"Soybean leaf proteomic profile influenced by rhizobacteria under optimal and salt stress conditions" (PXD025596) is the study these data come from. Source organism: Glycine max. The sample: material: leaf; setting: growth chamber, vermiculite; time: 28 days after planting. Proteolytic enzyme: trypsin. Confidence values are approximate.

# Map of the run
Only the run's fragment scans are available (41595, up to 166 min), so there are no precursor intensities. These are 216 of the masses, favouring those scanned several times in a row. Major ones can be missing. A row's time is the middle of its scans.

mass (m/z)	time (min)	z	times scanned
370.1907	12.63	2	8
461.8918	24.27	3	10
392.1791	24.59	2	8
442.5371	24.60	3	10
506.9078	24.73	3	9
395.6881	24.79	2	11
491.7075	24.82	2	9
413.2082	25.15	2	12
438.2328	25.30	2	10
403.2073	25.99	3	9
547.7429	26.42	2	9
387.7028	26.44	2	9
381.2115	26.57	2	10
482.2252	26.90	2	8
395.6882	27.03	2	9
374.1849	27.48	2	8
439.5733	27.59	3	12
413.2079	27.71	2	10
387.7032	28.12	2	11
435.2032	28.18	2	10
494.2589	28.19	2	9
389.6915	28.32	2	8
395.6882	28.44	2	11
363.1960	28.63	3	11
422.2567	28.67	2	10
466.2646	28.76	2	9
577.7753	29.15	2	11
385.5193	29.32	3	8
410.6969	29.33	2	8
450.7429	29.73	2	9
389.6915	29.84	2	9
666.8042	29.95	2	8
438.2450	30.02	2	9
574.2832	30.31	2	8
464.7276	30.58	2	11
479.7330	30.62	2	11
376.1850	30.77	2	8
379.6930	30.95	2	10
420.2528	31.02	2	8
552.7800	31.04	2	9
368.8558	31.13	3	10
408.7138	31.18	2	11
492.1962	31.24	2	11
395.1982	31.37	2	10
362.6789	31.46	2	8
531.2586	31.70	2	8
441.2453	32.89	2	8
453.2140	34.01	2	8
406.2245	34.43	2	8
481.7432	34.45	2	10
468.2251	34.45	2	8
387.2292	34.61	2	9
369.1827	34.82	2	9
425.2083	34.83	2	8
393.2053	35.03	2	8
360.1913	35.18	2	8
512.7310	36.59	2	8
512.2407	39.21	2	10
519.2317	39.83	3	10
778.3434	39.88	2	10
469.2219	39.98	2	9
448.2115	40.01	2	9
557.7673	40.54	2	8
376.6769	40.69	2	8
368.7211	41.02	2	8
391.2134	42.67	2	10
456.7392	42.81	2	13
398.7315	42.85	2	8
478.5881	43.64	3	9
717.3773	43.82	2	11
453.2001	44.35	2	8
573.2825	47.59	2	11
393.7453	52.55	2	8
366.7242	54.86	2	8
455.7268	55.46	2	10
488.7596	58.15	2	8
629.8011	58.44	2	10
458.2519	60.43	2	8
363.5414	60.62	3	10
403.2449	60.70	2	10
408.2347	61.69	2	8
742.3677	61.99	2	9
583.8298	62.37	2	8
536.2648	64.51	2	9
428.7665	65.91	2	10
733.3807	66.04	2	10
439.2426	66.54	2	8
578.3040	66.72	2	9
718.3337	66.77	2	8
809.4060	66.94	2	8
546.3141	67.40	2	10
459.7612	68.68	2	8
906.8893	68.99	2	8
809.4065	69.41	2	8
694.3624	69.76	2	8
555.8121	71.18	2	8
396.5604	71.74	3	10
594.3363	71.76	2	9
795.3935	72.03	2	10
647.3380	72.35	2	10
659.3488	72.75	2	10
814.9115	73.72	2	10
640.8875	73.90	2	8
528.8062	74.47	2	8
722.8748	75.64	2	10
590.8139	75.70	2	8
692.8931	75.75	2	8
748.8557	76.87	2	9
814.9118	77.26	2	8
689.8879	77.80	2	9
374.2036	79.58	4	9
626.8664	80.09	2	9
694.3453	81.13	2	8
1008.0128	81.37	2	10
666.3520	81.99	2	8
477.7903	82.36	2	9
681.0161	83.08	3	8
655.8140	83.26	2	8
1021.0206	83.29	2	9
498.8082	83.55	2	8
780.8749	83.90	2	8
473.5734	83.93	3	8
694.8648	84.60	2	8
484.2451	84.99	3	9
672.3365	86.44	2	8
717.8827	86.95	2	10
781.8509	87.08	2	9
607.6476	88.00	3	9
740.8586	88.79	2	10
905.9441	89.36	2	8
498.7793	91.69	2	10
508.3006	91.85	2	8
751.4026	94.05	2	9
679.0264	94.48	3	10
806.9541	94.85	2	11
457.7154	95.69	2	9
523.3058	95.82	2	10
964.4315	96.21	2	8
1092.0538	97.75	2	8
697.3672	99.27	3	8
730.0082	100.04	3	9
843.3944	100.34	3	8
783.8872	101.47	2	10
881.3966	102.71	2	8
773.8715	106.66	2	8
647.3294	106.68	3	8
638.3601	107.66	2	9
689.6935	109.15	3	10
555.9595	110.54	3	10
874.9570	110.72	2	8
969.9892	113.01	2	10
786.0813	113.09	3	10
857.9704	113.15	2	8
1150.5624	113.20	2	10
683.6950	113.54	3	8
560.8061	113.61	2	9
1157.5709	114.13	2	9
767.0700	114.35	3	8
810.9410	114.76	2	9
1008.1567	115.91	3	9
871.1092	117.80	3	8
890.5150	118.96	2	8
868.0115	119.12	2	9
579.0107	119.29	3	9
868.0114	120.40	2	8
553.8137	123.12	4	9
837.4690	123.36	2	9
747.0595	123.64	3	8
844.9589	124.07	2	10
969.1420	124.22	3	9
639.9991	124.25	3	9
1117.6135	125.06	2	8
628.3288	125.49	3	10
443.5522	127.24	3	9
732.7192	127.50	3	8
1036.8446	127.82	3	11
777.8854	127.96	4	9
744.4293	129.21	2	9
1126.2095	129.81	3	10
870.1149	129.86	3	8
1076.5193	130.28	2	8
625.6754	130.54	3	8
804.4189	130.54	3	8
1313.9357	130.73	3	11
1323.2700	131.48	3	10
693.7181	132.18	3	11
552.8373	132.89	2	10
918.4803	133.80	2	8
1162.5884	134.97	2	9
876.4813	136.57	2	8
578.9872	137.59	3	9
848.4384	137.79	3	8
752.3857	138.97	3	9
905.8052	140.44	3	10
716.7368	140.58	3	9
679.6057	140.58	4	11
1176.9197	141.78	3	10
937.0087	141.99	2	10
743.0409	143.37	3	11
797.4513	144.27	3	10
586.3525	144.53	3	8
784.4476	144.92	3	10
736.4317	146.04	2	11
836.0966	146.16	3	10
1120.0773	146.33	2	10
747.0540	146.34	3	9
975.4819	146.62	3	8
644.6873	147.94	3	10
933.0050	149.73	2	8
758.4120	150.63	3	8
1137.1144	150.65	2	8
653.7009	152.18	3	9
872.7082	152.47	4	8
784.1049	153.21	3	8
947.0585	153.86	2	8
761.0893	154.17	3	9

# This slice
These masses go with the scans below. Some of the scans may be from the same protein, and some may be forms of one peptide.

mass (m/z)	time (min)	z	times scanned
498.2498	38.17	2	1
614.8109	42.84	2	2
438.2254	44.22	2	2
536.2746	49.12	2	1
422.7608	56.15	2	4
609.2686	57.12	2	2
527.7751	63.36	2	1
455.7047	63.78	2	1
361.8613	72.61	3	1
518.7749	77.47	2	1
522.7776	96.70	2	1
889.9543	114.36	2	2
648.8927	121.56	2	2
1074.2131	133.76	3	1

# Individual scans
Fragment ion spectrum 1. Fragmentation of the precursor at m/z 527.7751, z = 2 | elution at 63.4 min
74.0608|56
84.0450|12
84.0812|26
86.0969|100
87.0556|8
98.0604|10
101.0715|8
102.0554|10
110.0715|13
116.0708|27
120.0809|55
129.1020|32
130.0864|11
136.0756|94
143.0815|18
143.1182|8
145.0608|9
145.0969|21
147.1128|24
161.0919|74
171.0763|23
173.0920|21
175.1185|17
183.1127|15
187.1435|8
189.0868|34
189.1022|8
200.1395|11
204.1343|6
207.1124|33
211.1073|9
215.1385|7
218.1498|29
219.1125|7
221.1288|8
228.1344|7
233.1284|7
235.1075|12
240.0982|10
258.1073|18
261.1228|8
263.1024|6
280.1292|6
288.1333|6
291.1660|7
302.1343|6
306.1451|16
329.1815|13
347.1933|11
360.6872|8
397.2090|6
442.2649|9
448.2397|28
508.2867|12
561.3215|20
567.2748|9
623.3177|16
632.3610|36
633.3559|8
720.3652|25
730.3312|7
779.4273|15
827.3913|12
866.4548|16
Assigned peaks:
147.1128 y1+
218.1498 y2+
347.1933 y3+
448.2397 y4+
561.3215 y5+
632.3610 y6+
779.4273 y7+
866.4548 y8+
189.0868 b2+
129.1020 y1-H2O+
130.0864 y1-NH3+
200.1395 y2-H2O+
329.1815 y3-H2O+
171.0763 b2-H2O+
258.1073 b3-H2O+
74.0608 a1+
161.0919 a2+
187.1435 internal LT-CO
207.1124 internal SF-CO
215.1385 internal LT
219.1125 internal FA
235.1075 internal SF
288.1333 internal SFA-H2O
302.1343 internal TEA
306.1451 internal SFA
84.0450 imm(E-H2O)
84.0812 imm(K-NH3)
86.0969 imm(L/I)
102.0554 imm(E)
120.0809 imm(F)
Peptide candidates: {"TSSFALTEAK": "almost certain, 99%"}

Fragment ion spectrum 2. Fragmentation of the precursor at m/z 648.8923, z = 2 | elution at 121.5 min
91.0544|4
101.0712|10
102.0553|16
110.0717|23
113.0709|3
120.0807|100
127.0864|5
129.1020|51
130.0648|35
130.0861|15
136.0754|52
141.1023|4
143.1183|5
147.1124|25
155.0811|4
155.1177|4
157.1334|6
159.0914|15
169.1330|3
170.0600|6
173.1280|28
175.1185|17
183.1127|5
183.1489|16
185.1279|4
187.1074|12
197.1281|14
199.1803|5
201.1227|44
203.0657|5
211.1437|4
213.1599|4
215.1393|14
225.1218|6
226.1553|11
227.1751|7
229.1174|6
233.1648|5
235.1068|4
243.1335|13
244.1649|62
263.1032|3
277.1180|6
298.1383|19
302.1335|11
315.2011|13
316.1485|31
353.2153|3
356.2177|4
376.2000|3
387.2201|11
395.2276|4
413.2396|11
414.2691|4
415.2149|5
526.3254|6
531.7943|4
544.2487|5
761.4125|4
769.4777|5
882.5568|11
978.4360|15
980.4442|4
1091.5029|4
Assigned peaks:
147.1124 y1+
244.1649 y2+
414.2691 y4+
769.4777 y7+
882.5568 y8+
201.1227 b2+
316.1485 b3+
415.2149 b4+
129.1020 y1-H2O+
130.0861 y1-NH3+
226.1553 y2-H2O+
183.1127 b2-H2O+
298.1383 b3-H2O+
173.1280 a2+
387.2201 a4+
302.1335 internal SDV
356.2177 internal LEL
413.2396 internal ELIG
102.0553 imm(E)
Peptide candidates: {"LSDVLELIGIPK": "almost certain, 99%"}

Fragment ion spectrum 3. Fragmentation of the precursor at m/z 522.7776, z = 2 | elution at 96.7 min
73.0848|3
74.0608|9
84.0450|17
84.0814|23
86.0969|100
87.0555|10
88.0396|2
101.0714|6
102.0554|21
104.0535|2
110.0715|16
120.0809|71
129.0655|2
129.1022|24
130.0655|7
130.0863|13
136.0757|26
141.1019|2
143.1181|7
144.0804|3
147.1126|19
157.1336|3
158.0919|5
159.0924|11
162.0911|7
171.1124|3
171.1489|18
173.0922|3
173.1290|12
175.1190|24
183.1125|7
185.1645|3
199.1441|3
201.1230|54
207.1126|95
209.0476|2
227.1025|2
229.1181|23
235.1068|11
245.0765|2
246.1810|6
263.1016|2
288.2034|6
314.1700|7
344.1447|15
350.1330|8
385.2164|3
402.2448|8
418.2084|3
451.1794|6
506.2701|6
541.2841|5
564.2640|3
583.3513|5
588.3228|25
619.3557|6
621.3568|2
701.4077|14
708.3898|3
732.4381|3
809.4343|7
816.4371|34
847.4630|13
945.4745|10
Assigned peaks:
175.1190 y1+
288.2034 y2+
402.2448 y3+
588.3228 y4+
701.4077 y5+
816.4371 y6+
945.4745 y7+
229.1181 b2+
344.1447 b3+
158.0919 y1-NH3+
385.2164 y3-NH3+
201.1230 a2+
84.0450 imm(E-H2O)
86.0969 imm(L/I)
87.0555 imm(N)
88.0396 imm(D)
102.0554 imm(E)
159.0924 imm(W)
Peptide candidates: {"VEDIWNLR": "almost certain, 99%"}
Probable second peptide in the scan: VVDLLAPYR/2 at m/z 523.31, with b2+ 199.1441, b3+ 314.1700, y4+ 506.2701, y5+ 619.3557, y6+ 732.4381, y7+ 847.4630

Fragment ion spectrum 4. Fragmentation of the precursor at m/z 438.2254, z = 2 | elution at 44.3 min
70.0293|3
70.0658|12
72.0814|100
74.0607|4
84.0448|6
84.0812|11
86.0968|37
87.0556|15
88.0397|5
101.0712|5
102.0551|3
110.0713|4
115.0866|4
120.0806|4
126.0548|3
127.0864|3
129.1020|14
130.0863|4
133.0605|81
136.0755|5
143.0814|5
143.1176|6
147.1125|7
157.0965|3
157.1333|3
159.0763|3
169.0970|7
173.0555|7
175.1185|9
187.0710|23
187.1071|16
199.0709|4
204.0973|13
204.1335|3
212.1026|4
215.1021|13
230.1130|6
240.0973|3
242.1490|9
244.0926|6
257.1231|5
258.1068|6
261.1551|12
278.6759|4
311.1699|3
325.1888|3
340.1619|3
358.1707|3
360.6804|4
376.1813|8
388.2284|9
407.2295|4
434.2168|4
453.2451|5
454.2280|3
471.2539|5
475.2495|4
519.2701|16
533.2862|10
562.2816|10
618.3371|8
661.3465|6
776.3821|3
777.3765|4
Assigned peaks:
147.1125 y1+
204.1335 y2+
261.1551 y3+
376.1813 y4+
475.2495 y5+
562.2816 y6+
661.3465 y7+
776.3821 y8+
215.1021 b2+
129.1020 y1-H2O+
130.0863 y1-NH3+
358.1707 y4-H2O+
187.1071 a2+
72.0814 imm(V)
84.0812 imm(K-NH3)
88.0397 imm(D)
Peptide candidates: {"VDVSVDGGK": "almost certain, 99%"}

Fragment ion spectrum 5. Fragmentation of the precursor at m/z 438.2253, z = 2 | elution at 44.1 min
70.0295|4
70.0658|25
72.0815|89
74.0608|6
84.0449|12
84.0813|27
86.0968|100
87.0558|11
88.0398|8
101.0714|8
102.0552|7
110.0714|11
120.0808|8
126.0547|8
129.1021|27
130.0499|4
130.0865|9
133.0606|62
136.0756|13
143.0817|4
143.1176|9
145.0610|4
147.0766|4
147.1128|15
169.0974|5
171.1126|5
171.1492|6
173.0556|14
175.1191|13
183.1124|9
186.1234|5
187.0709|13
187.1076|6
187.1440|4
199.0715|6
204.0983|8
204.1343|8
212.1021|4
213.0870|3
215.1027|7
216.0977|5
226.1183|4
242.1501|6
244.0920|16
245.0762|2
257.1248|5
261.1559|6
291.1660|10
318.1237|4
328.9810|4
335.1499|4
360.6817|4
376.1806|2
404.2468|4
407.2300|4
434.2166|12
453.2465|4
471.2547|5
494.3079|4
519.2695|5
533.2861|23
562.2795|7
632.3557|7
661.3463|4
The same precursor as scan 4 and at about the same time. The peaks in common include scan 4's b2+, y1+, y2+, y3+, y4+, y6+ and y7+.
Assigned peaks:
147.1128 y1+
204.1343 y2+
261.1559 y3+
376.1806 y4+
562.2795 y6+
661.3463 y7+
215.1027 b2+
129.1021 y1-H2O+
130.0865 y1-NH3+
186.1234 y2-H2O+
187.1076 a2+
72.0815 imm(V)
84.0813 imm(K-NH3)
88.0398 imm(D)
Peptide candidates: {"VDVSVDGGK": "almost certain, 99%"}

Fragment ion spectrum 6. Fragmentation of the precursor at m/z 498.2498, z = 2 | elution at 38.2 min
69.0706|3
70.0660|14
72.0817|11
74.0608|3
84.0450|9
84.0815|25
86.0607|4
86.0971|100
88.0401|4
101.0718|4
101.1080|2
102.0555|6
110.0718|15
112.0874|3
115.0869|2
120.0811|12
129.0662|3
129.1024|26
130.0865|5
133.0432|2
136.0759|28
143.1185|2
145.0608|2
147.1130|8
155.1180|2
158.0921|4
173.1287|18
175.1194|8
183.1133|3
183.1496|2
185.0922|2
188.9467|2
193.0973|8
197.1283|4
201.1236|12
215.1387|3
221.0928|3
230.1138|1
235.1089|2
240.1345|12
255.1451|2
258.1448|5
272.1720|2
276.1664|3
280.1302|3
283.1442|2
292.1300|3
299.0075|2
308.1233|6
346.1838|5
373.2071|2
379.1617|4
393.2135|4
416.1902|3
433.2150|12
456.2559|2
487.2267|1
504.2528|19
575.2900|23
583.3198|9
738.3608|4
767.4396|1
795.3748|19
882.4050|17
Assigned peaks:
175.1194 y1+
346.1838 y4+
433.2150 y5+
504.2528 y6+
575.2900 y7+
738.3608 y8+
795.3748 y9+
882.4050 y10+
201.1236 b2+
258.1448 b3+
158.0921 y1-NH3+
416.1902 y5-NH3+
487.2267 y6-NH3+
183.1133 b2-H2O+
240.1345 b3-H2O+
173.1287 a2+
145.0608 internal SG
193.0973 internal GY-CO
221.0928 internal GY
230.1138 internal AAS
235.1089 internal YA
292.1300 internal GYA
308.1233 internal SGY
379.1617 internal SGYA
86.0971 imm(L/I)
112.0874 imm(R-NH3)
136.0759 imm(Y)
Peptide candidates: {"ISGYAASGGGR": "almost certain, 99%"}

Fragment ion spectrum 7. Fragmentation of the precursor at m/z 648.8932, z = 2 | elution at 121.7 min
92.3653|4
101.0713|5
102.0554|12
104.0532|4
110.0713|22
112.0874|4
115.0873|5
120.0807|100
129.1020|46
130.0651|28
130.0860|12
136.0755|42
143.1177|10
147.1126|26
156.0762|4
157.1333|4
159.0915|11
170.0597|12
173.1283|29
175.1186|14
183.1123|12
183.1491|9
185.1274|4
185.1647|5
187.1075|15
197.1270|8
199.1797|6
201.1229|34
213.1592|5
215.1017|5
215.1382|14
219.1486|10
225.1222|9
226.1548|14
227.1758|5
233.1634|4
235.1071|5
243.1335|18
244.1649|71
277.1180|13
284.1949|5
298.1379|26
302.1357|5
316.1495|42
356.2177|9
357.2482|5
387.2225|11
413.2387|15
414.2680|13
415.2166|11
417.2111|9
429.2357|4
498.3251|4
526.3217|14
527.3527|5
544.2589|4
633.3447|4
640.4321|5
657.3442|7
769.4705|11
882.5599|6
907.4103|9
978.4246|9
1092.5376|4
Same precursor as scan 2 and at about the same time. Recurring here: that scan's b2+, b3+, b4+, y1+, y2+, y4+, y7+ and y8+.
Assigned peaks:
147.1126 y1+
244.1649 y2+
357.2482 y3+
414.2680 y4+
527.3527 y5+
640.4321 y6+
769.4705 y7+
882.5599 y8+
201.1229 b2+
316.1495 b3+
415.2166 b4+
657.3442 b6+
129.1020 y1-H2O+
130.0860 y1-NH3+
226.1548 y2-H2O+
183.1123 b2-H2O+
298.1379 b3-H2O+
173.1283 a2+
387.2225 a4+
284.1949 internal LIG
302.1357 internal SDV
356.2177 internal LEL
413.2387 internal ELIG
102.0554 imm(E)
Peptide candidates: {"LSDVLELIGIPK": "almost certain, 99%"}

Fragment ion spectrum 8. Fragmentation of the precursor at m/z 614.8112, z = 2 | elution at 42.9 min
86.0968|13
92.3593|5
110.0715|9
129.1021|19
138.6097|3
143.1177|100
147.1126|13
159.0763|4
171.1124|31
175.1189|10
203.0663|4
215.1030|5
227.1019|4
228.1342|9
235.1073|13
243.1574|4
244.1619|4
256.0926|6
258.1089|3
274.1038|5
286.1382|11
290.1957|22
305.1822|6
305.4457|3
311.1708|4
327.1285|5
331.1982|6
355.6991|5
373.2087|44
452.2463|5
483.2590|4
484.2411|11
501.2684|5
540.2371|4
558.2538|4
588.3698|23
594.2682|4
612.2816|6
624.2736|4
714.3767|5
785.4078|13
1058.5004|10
Assigned peaks:
147.1126 y1+
373.2087 y3+
501.2684 y4+
714.3767 y6+
785.4078 y7+
1058.5004 y10+
171.1124 b2+
286.1382 b3+
129.1021 y1-H2O+
483.2590 y4-H2O+
484.2411 y4-NH3+
143.1177 a2+
159.0763 internal SA
203.0663 internal DS
215.1030 internal VD
227.1019 internal PE
228.1342 internal VQ
256.0926 internal DSA-H2O
274.1038 internal DSA
Peptide candidates: {"AVDSAANVQPEK": "almost certain, 99%"}

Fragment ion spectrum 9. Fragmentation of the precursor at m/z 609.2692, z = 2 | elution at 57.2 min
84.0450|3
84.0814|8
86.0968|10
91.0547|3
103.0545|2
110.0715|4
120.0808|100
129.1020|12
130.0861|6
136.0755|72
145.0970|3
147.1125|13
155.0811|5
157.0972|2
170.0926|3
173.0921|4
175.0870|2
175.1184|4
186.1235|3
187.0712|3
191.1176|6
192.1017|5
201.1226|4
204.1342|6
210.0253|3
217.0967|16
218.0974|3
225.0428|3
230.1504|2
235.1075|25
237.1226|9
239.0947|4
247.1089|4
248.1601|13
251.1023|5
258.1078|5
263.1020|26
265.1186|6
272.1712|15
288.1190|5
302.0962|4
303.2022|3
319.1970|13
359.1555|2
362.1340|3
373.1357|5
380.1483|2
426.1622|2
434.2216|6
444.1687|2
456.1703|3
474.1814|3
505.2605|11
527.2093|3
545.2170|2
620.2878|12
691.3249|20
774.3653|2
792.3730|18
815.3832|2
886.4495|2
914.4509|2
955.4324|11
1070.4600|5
Assigned peaks:
147.1125 y1+
248.1601 y2+
319.1970 y3+
434.2216 y4+
505.2605 y5+
620.2878 y6+
691.3249 y7+
792.3730 y8+
955.4324 y9+
1070.4600 y10+
263.1020 b2+
426.1622 b3+
527.2093 b4+
129.1020 y1-H2O+
130.0861 y1-NH3+
230.1504 y2-H2O+
774.3653 y8-H2O+
235.1075 a2+
145.0970 internal TA-CO
155.0811 internal TA-H2O
173.0921 internal TA
187.0712 internal AD
237.1226 internal YT-CO
247.1089 internal YT-H2O
258.1078 internal ADA
265.1186 internal YT
288.1190 internal TAD
302.0962 internal DAD
359.1555 internal TADA
373.1357 internal ADAD
84.0814 imm(K-NH3)
120.0808 imm(F)
136.0755 imm(Y)
Peptide candidates: {"FDYTADADATK": "almost certain, 99%"}

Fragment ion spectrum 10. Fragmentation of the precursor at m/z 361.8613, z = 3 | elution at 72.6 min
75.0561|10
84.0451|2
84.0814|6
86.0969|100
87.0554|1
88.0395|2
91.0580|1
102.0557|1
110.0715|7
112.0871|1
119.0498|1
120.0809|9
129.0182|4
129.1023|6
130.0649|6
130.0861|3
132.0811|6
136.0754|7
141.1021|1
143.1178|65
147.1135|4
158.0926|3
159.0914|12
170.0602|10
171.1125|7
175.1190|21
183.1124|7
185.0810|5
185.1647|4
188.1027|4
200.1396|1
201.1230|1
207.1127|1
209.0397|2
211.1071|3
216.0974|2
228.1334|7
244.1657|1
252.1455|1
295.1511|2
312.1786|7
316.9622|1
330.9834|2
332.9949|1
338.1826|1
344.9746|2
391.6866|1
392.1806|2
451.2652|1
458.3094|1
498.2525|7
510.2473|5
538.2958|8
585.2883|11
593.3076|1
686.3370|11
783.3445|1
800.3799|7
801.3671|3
Assigned peaks:
175.1190 y1+
312.1786 y2+
498.2525 y3+
585.2883 y4+
686.3370 y5+
800.3799 y6+
171.1125 b2+
158.0926 y1-NH3+
295.1511 y2-NH3+
391.6866 y6-H2O++
392.1806 y6-NH3++
143.1178 a2+
188.1027 internal NT-CO
200.1396 internal LN-CO
216.0974 internal NT
228.1334 internal LN
86.0969 imm(L/I)
87.0554 imm(N)
110.0715 imm(H)
112.0871 imm(R-NH3)
159.0914 imm(W)
Peptide candidates: {"GILNTSWHR": "almost certain, 99%"}

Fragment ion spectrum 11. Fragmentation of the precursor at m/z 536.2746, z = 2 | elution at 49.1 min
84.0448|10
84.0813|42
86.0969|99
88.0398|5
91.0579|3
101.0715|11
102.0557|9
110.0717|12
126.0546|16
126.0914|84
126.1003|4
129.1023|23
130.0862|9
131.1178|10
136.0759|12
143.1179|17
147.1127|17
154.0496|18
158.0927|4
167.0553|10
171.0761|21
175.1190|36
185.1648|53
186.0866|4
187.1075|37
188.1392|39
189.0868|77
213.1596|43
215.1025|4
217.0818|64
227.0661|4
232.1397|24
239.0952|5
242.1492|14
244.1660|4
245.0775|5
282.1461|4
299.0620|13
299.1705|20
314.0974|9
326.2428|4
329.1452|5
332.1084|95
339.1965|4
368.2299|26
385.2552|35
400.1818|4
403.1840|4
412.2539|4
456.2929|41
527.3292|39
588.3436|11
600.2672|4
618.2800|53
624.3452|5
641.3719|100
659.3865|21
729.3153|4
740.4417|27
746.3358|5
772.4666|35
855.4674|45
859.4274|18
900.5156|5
Assigned peaks:
175.1190 y1+
385.2552 y3+
456.2929 y4+
527.3292 y5+
641.3719 y6+
740.4417 y7+
855.4674 y8+
217.0818 b2+
332.1084 b3+
158.0927 y1-NH3+
368.2299 y3-NH3+
624.3452 y6-NH3+
314.0974 b3-H2O+
189.0868 a2+
186.0866 internal NA
187.1075 internal DV-CO
215.1025 internal DV
227.0661 internal ED-H2O
245.0775 internal ED
329.1452 internal DVN
400.1818 internal DVNA
84.0448 imm(E-H2O)
86.0969 imm(L/I)
88.0398 imm(D)
102.0557 imm(E)
Peptide candidates: {"SEDVNAAPIR": "almost certain, 99%"}

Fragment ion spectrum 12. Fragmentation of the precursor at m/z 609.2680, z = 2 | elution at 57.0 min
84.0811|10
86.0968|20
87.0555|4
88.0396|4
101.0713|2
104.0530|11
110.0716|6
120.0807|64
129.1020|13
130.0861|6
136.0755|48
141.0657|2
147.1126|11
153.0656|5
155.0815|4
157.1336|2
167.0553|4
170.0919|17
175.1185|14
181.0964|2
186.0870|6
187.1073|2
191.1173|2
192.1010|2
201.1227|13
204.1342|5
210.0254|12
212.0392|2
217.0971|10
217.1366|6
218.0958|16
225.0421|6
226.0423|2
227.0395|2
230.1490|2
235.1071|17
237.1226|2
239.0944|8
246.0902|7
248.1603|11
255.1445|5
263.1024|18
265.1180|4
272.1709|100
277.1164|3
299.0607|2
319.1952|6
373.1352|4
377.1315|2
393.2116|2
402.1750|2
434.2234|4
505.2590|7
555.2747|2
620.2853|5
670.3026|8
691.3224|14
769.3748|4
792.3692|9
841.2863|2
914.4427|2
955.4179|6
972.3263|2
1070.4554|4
Same precursor as scan 9 and at about the same time. The peaks in common include scan 9's y3+, y4+, y5+, y6+, y7+, y8+, y9+ and y10+.
Assigned peaks:
147.1126 y1+
248.1603 y2+
319.1952 y3+
434.2234 y4+
505.2590 y5+
620.2853 y6+
691.3224 y7+
792.3692 y8+
955.4179 y9+
1070.4554 y10+
263.1024 b2+
129.1020 y1-H2O+
130.0861 y1-NH3+
230.1490 y2-H2O+
235.1071 a2+
373.1352 internal ADAD
84.0811 imm(K-NH3)
88.0396 imm(D)
120.0807 imm(F)
136.0755 imm(Y)
Peptide candidates: {"FDYTADADATK": "almost certain, 99%"}

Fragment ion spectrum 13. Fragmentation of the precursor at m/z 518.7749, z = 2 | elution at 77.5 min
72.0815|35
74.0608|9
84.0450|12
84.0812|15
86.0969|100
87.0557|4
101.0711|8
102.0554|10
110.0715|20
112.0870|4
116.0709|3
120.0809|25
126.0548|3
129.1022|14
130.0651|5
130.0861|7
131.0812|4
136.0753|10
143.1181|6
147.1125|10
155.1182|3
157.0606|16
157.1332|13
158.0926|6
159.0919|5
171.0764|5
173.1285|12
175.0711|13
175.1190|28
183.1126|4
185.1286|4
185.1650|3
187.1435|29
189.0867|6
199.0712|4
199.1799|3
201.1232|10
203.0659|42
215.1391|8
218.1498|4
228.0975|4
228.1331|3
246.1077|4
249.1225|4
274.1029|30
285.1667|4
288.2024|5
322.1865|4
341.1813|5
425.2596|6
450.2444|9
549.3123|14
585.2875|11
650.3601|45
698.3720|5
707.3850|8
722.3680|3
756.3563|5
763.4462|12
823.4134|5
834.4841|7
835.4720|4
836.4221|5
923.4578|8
Assigned peaks:
175.1190 y1+
322.1865 y2+
450.2444 y3+
549.3123 y4+
650.3601 y5+
763.4462 y6+
834.4841 y7+
203.0659 b2+
274.1029 b3+
158.0926 y1-NH3+
175.0711 a2+
246.1077 a3+
157.1332 internal AL-CO
173.1285 internal TV-CO
183.1126 internal TV-H2O
185.1286 internal AL
187.1435 internal LT-CO
201.1232 internal TV
215.1391 internal LT
228.1331 internal VQ
72.0815 imm(V)
74.0608 imm(T)
84.0450 imm(Q-NH3)
86.0969 imm(L/I)
101.0711 imm(Q)
112.0870 imm(R-NH3)
120.0809 imm(F)
Peptide candidates: {"SDALTVQFR": "almost certain, 99%"}

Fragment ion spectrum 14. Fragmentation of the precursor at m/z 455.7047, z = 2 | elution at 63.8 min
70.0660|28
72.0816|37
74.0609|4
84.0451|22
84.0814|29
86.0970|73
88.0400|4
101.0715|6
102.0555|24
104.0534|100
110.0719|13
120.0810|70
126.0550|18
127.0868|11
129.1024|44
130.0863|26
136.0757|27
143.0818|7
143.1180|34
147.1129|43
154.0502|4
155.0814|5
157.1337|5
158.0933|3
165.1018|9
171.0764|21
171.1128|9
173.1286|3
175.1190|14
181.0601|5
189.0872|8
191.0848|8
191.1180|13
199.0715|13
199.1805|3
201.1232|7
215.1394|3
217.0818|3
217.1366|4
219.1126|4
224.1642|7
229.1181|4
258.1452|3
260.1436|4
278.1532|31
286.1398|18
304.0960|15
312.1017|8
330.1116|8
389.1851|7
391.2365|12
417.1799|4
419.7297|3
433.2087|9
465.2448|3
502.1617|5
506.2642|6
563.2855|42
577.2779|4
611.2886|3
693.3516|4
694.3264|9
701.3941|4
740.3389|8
Assigned peaks:
147.1129 y1+
278.1532 y2+
391.2365 y3+
506.2642 y4+
563.2855 y5+
694.3264 y6+
217.0818 b2+
129.1024 y1-H2O+
130.0863 y1-NH3+
260.1436 y2-H2O+
199.0715 b2-H2O+
330.1116 b3-H2O+
502.1617 b5-H2O+
102.0555 a1+
189.0872 a2+
201.1232 internal DI-CO
229.1181 internal DI
286.1398 internal GDI
304.0960 internal MGD
417.1799 internal MGDI
84.0451 imm(E-H2O)
84.0814 imm(K-NH3)
86.0970 imm(L/I)
88.0400 imm(D)
104.0534 imm(M)
Peptide candidates: {"ESMGDIMK": "almost certain, 99%"}

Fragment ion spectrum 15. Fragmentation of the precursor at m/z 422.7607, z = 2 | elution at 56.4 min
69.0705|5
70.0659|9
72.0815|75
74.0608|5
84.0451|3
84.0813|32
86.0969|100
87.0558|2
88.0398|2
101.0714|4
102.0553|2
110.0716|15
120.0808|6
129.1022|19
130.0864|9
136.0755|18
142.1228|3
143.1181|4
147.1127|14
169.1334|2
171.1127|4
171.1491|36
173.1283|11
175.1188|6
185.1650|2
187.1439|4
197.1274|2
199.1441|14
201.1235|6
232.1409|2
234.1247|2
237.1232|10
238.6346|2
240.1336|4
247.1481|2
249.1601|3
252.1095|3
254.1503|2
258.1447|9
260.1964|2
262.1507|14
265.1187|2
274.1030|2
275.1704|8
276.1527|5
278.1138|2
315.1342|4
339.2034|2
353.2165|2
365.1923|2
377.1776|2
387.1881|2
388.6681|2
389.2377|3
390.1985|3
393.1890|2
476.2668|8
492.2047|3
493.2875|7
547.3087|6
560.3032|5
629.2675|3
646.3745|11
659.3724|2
Assigned peaks:
147.1127 y1+
276.1527 y2+
389.2377 y3+
476.2668 y4+
238.6346 y4++
547.3087 y5+
646.3745 y6+
199.1441 b2+
129.1022 y1-H2O+
130.0864 y1-NH3+
258.1447 y2-H2O+
171.1491 a2+
143.1181 internal VA-CO
171.1127 internal VA
173.1283 internal SL-CO
201.1235 internal SL
72.0815 imm(V)
84.0451 imm(E-H2O)
84.0813 imm(K-NH3)
86.0969 imm(L/I)
102.0553 imm(E)
Peptide candidates: {"VVVASLEK": "almost certain, 99%"}
Probable second peptide in the scan: KINHLVGLDGAK/3 at m/z 422.25, with y3+ 275.1704, y4+ 390.1985, b4+ 493.2875, y6+ 560.3032, y7+ 659.3724

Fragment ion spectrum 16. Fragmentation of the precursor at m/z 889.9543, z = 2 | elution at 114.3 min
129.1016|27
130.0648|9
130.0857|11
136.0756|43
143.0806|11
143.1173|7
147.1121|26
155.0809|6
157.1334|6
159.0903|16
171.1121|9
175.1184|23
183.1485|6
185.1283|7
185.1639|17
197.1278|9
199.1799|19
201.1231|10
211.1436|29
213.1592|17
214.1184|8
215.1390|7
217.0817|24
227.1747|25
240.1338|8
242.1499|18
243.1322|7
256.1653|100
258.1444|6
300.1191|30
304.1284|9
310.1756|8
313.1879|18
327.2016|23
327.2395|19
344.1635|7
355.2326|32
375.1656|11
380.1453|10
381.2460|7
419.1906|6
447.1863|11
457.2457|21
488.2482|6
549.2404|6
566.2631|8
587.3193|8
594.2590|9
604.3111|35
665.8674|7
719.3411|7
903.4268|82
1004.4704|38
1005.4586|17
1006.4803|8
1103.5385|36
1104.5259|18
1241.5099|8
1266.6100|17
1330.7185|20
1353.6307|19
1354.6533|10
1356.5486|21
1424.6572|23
Assigned peaks:
147.1121 y1+
310.1756 y2+
457.2457 y3+
604.3111 y4+
719.3411 y5+
903.4268 y7+
1004.4704 y8+
1103.5385 y9+
1266.6100 y10+
1353.6307 y11+
1424.6572 y12+
143.0806 b2+
256.1653 b3+
355.2326 b4+
129.1016 y1-H2O+
130.0857 y1-NH3+
327.2395 a4+
143.1173 internal VA-CO
157.1334 internal AL-CO
171.1121 internal VA
185.1283 internal AL
185.1639 internal LV-CO
201.1231 internal VT
213.1592 internal LV
240.1338 internal VAS-H2O
258.1444 internal VAS
300.1191 internal PSD
447.1863 internal PSDF
594.2590 internal PSDFF
136.0756 imm(Y)
Peptide candidates: {"AALVASYVTPSDFFYK": "almost certain, 99%"}

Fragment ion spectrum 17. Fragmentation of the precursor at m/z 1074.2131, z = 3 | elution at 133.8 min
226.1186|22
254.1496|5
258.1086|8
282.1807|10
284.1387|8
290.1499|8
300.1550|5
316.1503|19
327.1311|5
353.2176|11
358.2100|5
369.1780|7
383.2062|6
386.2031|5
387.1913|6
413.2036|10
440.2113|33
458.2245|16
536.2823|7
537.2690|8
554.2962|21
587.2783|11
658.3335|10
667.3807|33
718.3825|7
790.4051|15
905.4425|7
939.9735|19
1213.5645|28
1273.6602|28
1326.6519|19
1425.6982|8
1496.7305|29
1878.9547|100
Assigned peaks:
790.4051 y7+
905.4425 y8+
1213.5645 y11+
1326.6519 y12+
1425.6982 y13+
1496.7305 y14+
1878.9547 y17+
939.9735 y17++
316.1503 b3+
387.1913 b4+
458.2245 b5+
358.2100 y3-NH3+
369.1780 b4-H2O+
440.2113 b5-H2O+
587.2783 b6-H2O+
258.1086 internal QE
282.1807 internal PAI
284.1387 internal PW
290.1499 internal AAF
300.1550 internal LDA
353.2176 internal APAI
383.2062 internal PWV
386.2031 internal IASN
554.2962 internal PAIASN
Peptide candidates: {"SLDAAFAPAIASNIPWVAVLGNHDQEGTLSR": "highly likely, 90%"}

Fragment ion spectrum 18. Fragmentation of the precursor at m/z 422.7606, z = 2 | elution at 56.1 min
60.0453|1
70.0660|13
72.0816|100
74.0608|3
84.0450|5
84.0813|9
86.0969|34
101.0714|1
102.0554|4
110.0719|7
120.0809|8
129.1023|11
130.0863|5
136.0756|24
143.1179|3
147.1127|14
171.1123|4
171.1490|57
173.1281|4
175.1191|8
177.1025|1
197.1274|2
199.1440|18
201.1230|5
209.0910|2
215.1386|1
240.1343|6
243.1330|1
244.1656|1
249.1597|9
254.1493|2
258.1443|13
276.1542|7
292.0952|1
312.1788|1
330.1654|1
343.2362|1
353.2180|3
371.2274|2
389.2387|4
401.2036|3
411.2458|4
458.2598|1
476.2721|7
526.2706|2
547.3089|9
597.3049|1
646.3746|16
The same precursor as scan 15 and at about the same time. Recurring here: scan 15's b2+, y1+, y2+, y3+, y4+, y5+ and y6+.
Assigned peaks:
147.1127 y1+
276.1542 y2+
389.2387 y3+
476.2721 y4+
547.3089 y5+
646.3746 y6+
199.1440 b2+
129.1023 y1-H2O+
130.0863 y1-NH3+
258.1443 y2-H2O+
371.2274 y3-H2O+
458.2598 y4-H2O+
171.1490 a2+
143.1179 internal VA-CO
171.1123 internal VA
173.1281 internal SL-CO
201.1230 internal SL
215.1386 internal LE-CO
243.1330 internal LE
330.1654 internal SLE
401.2036 internal ASLE
60.0453 imm(S)
72.0816 imm(V)
84.0450 imm(E-H2O)
84.0813 imm(K-NH3)
86.0969 imm(L/I)
102.0554 imm(E)
Peptide candidates: {"VVVASLEK": "almost certain, 99%"}

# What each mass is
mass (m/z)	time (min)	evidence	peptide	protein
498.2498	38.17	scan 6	ISGYAASGGGR	Sulfite oxidase (I1N786)
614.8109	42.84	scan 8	AVDSAANVQPEK	Sulfite oxidase (I1N786)
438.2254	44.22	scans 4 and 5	VDVSVDGGK	Sulfite oxidase (I1N786)
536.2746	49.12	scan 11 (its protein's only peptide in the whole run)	SEDVNAAPIR	Nudix hydrolase domain-containing protein (A0A0R0GRC9) (rests on one peptide)
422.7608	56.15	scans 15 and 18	VVVASLEK	Calcineurin-like phosphoesterase domain-containing protein (I1KHL2)
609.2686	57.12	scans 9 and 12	FDYTADADATK	Uncharacterized protein (K7L827)
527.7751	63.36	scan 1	TSSFALTEAK	Uncharacterized protein (K7L827)
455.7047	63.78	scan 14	ESMGDIMK	Uncharacterized protein (K7L827)
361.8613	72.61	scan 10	GILNTSWHR	Sulfite oxidase (I1N786)
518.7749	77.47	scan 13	SDALTVQFR	Uncharacterized protein (K7L827)
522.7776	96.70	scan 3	VEDIWNLR	Sulfite oxidase (I1N786)
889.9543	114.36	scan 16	AALVASYVTPSDFFYK	Sulfite oxidase (I1N786)
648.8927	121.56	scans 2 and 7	LSDVLELIGIPK	Sulfite oxidase (I1N786)
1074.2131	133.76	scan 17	SLDAAFAPAIASNIPWVAVLGNHDQEGTLSR	Calcineurin-like phosphoesterase domain-containing protein (I1KHL2)

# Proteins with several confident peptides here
- Scans 1, 9, 12, 13 and 14: 4 peptides of Uncharacterized protein (LOC100801612, K7L827). These scans cover residues 38-46, 57-74 and 111-121 of its 258 residues.
- Scans 2, 3, 4, 5, 6, 7, 8, 10 and 16: 7 peptides of Sulfite oxidase (LOC100787558, I1N786). These scans cover residues 35-50, 132-143, 286-296, 301-309 and 355-383 of its 393 residues.
- Scans 15, 17 and 18: 2 peptides of Calcineurin-like phosphoesterase domain-containing protein (LOC100783020, I1KHL2). These scans cover residues 129-159 and 356-363 of its 404 residues.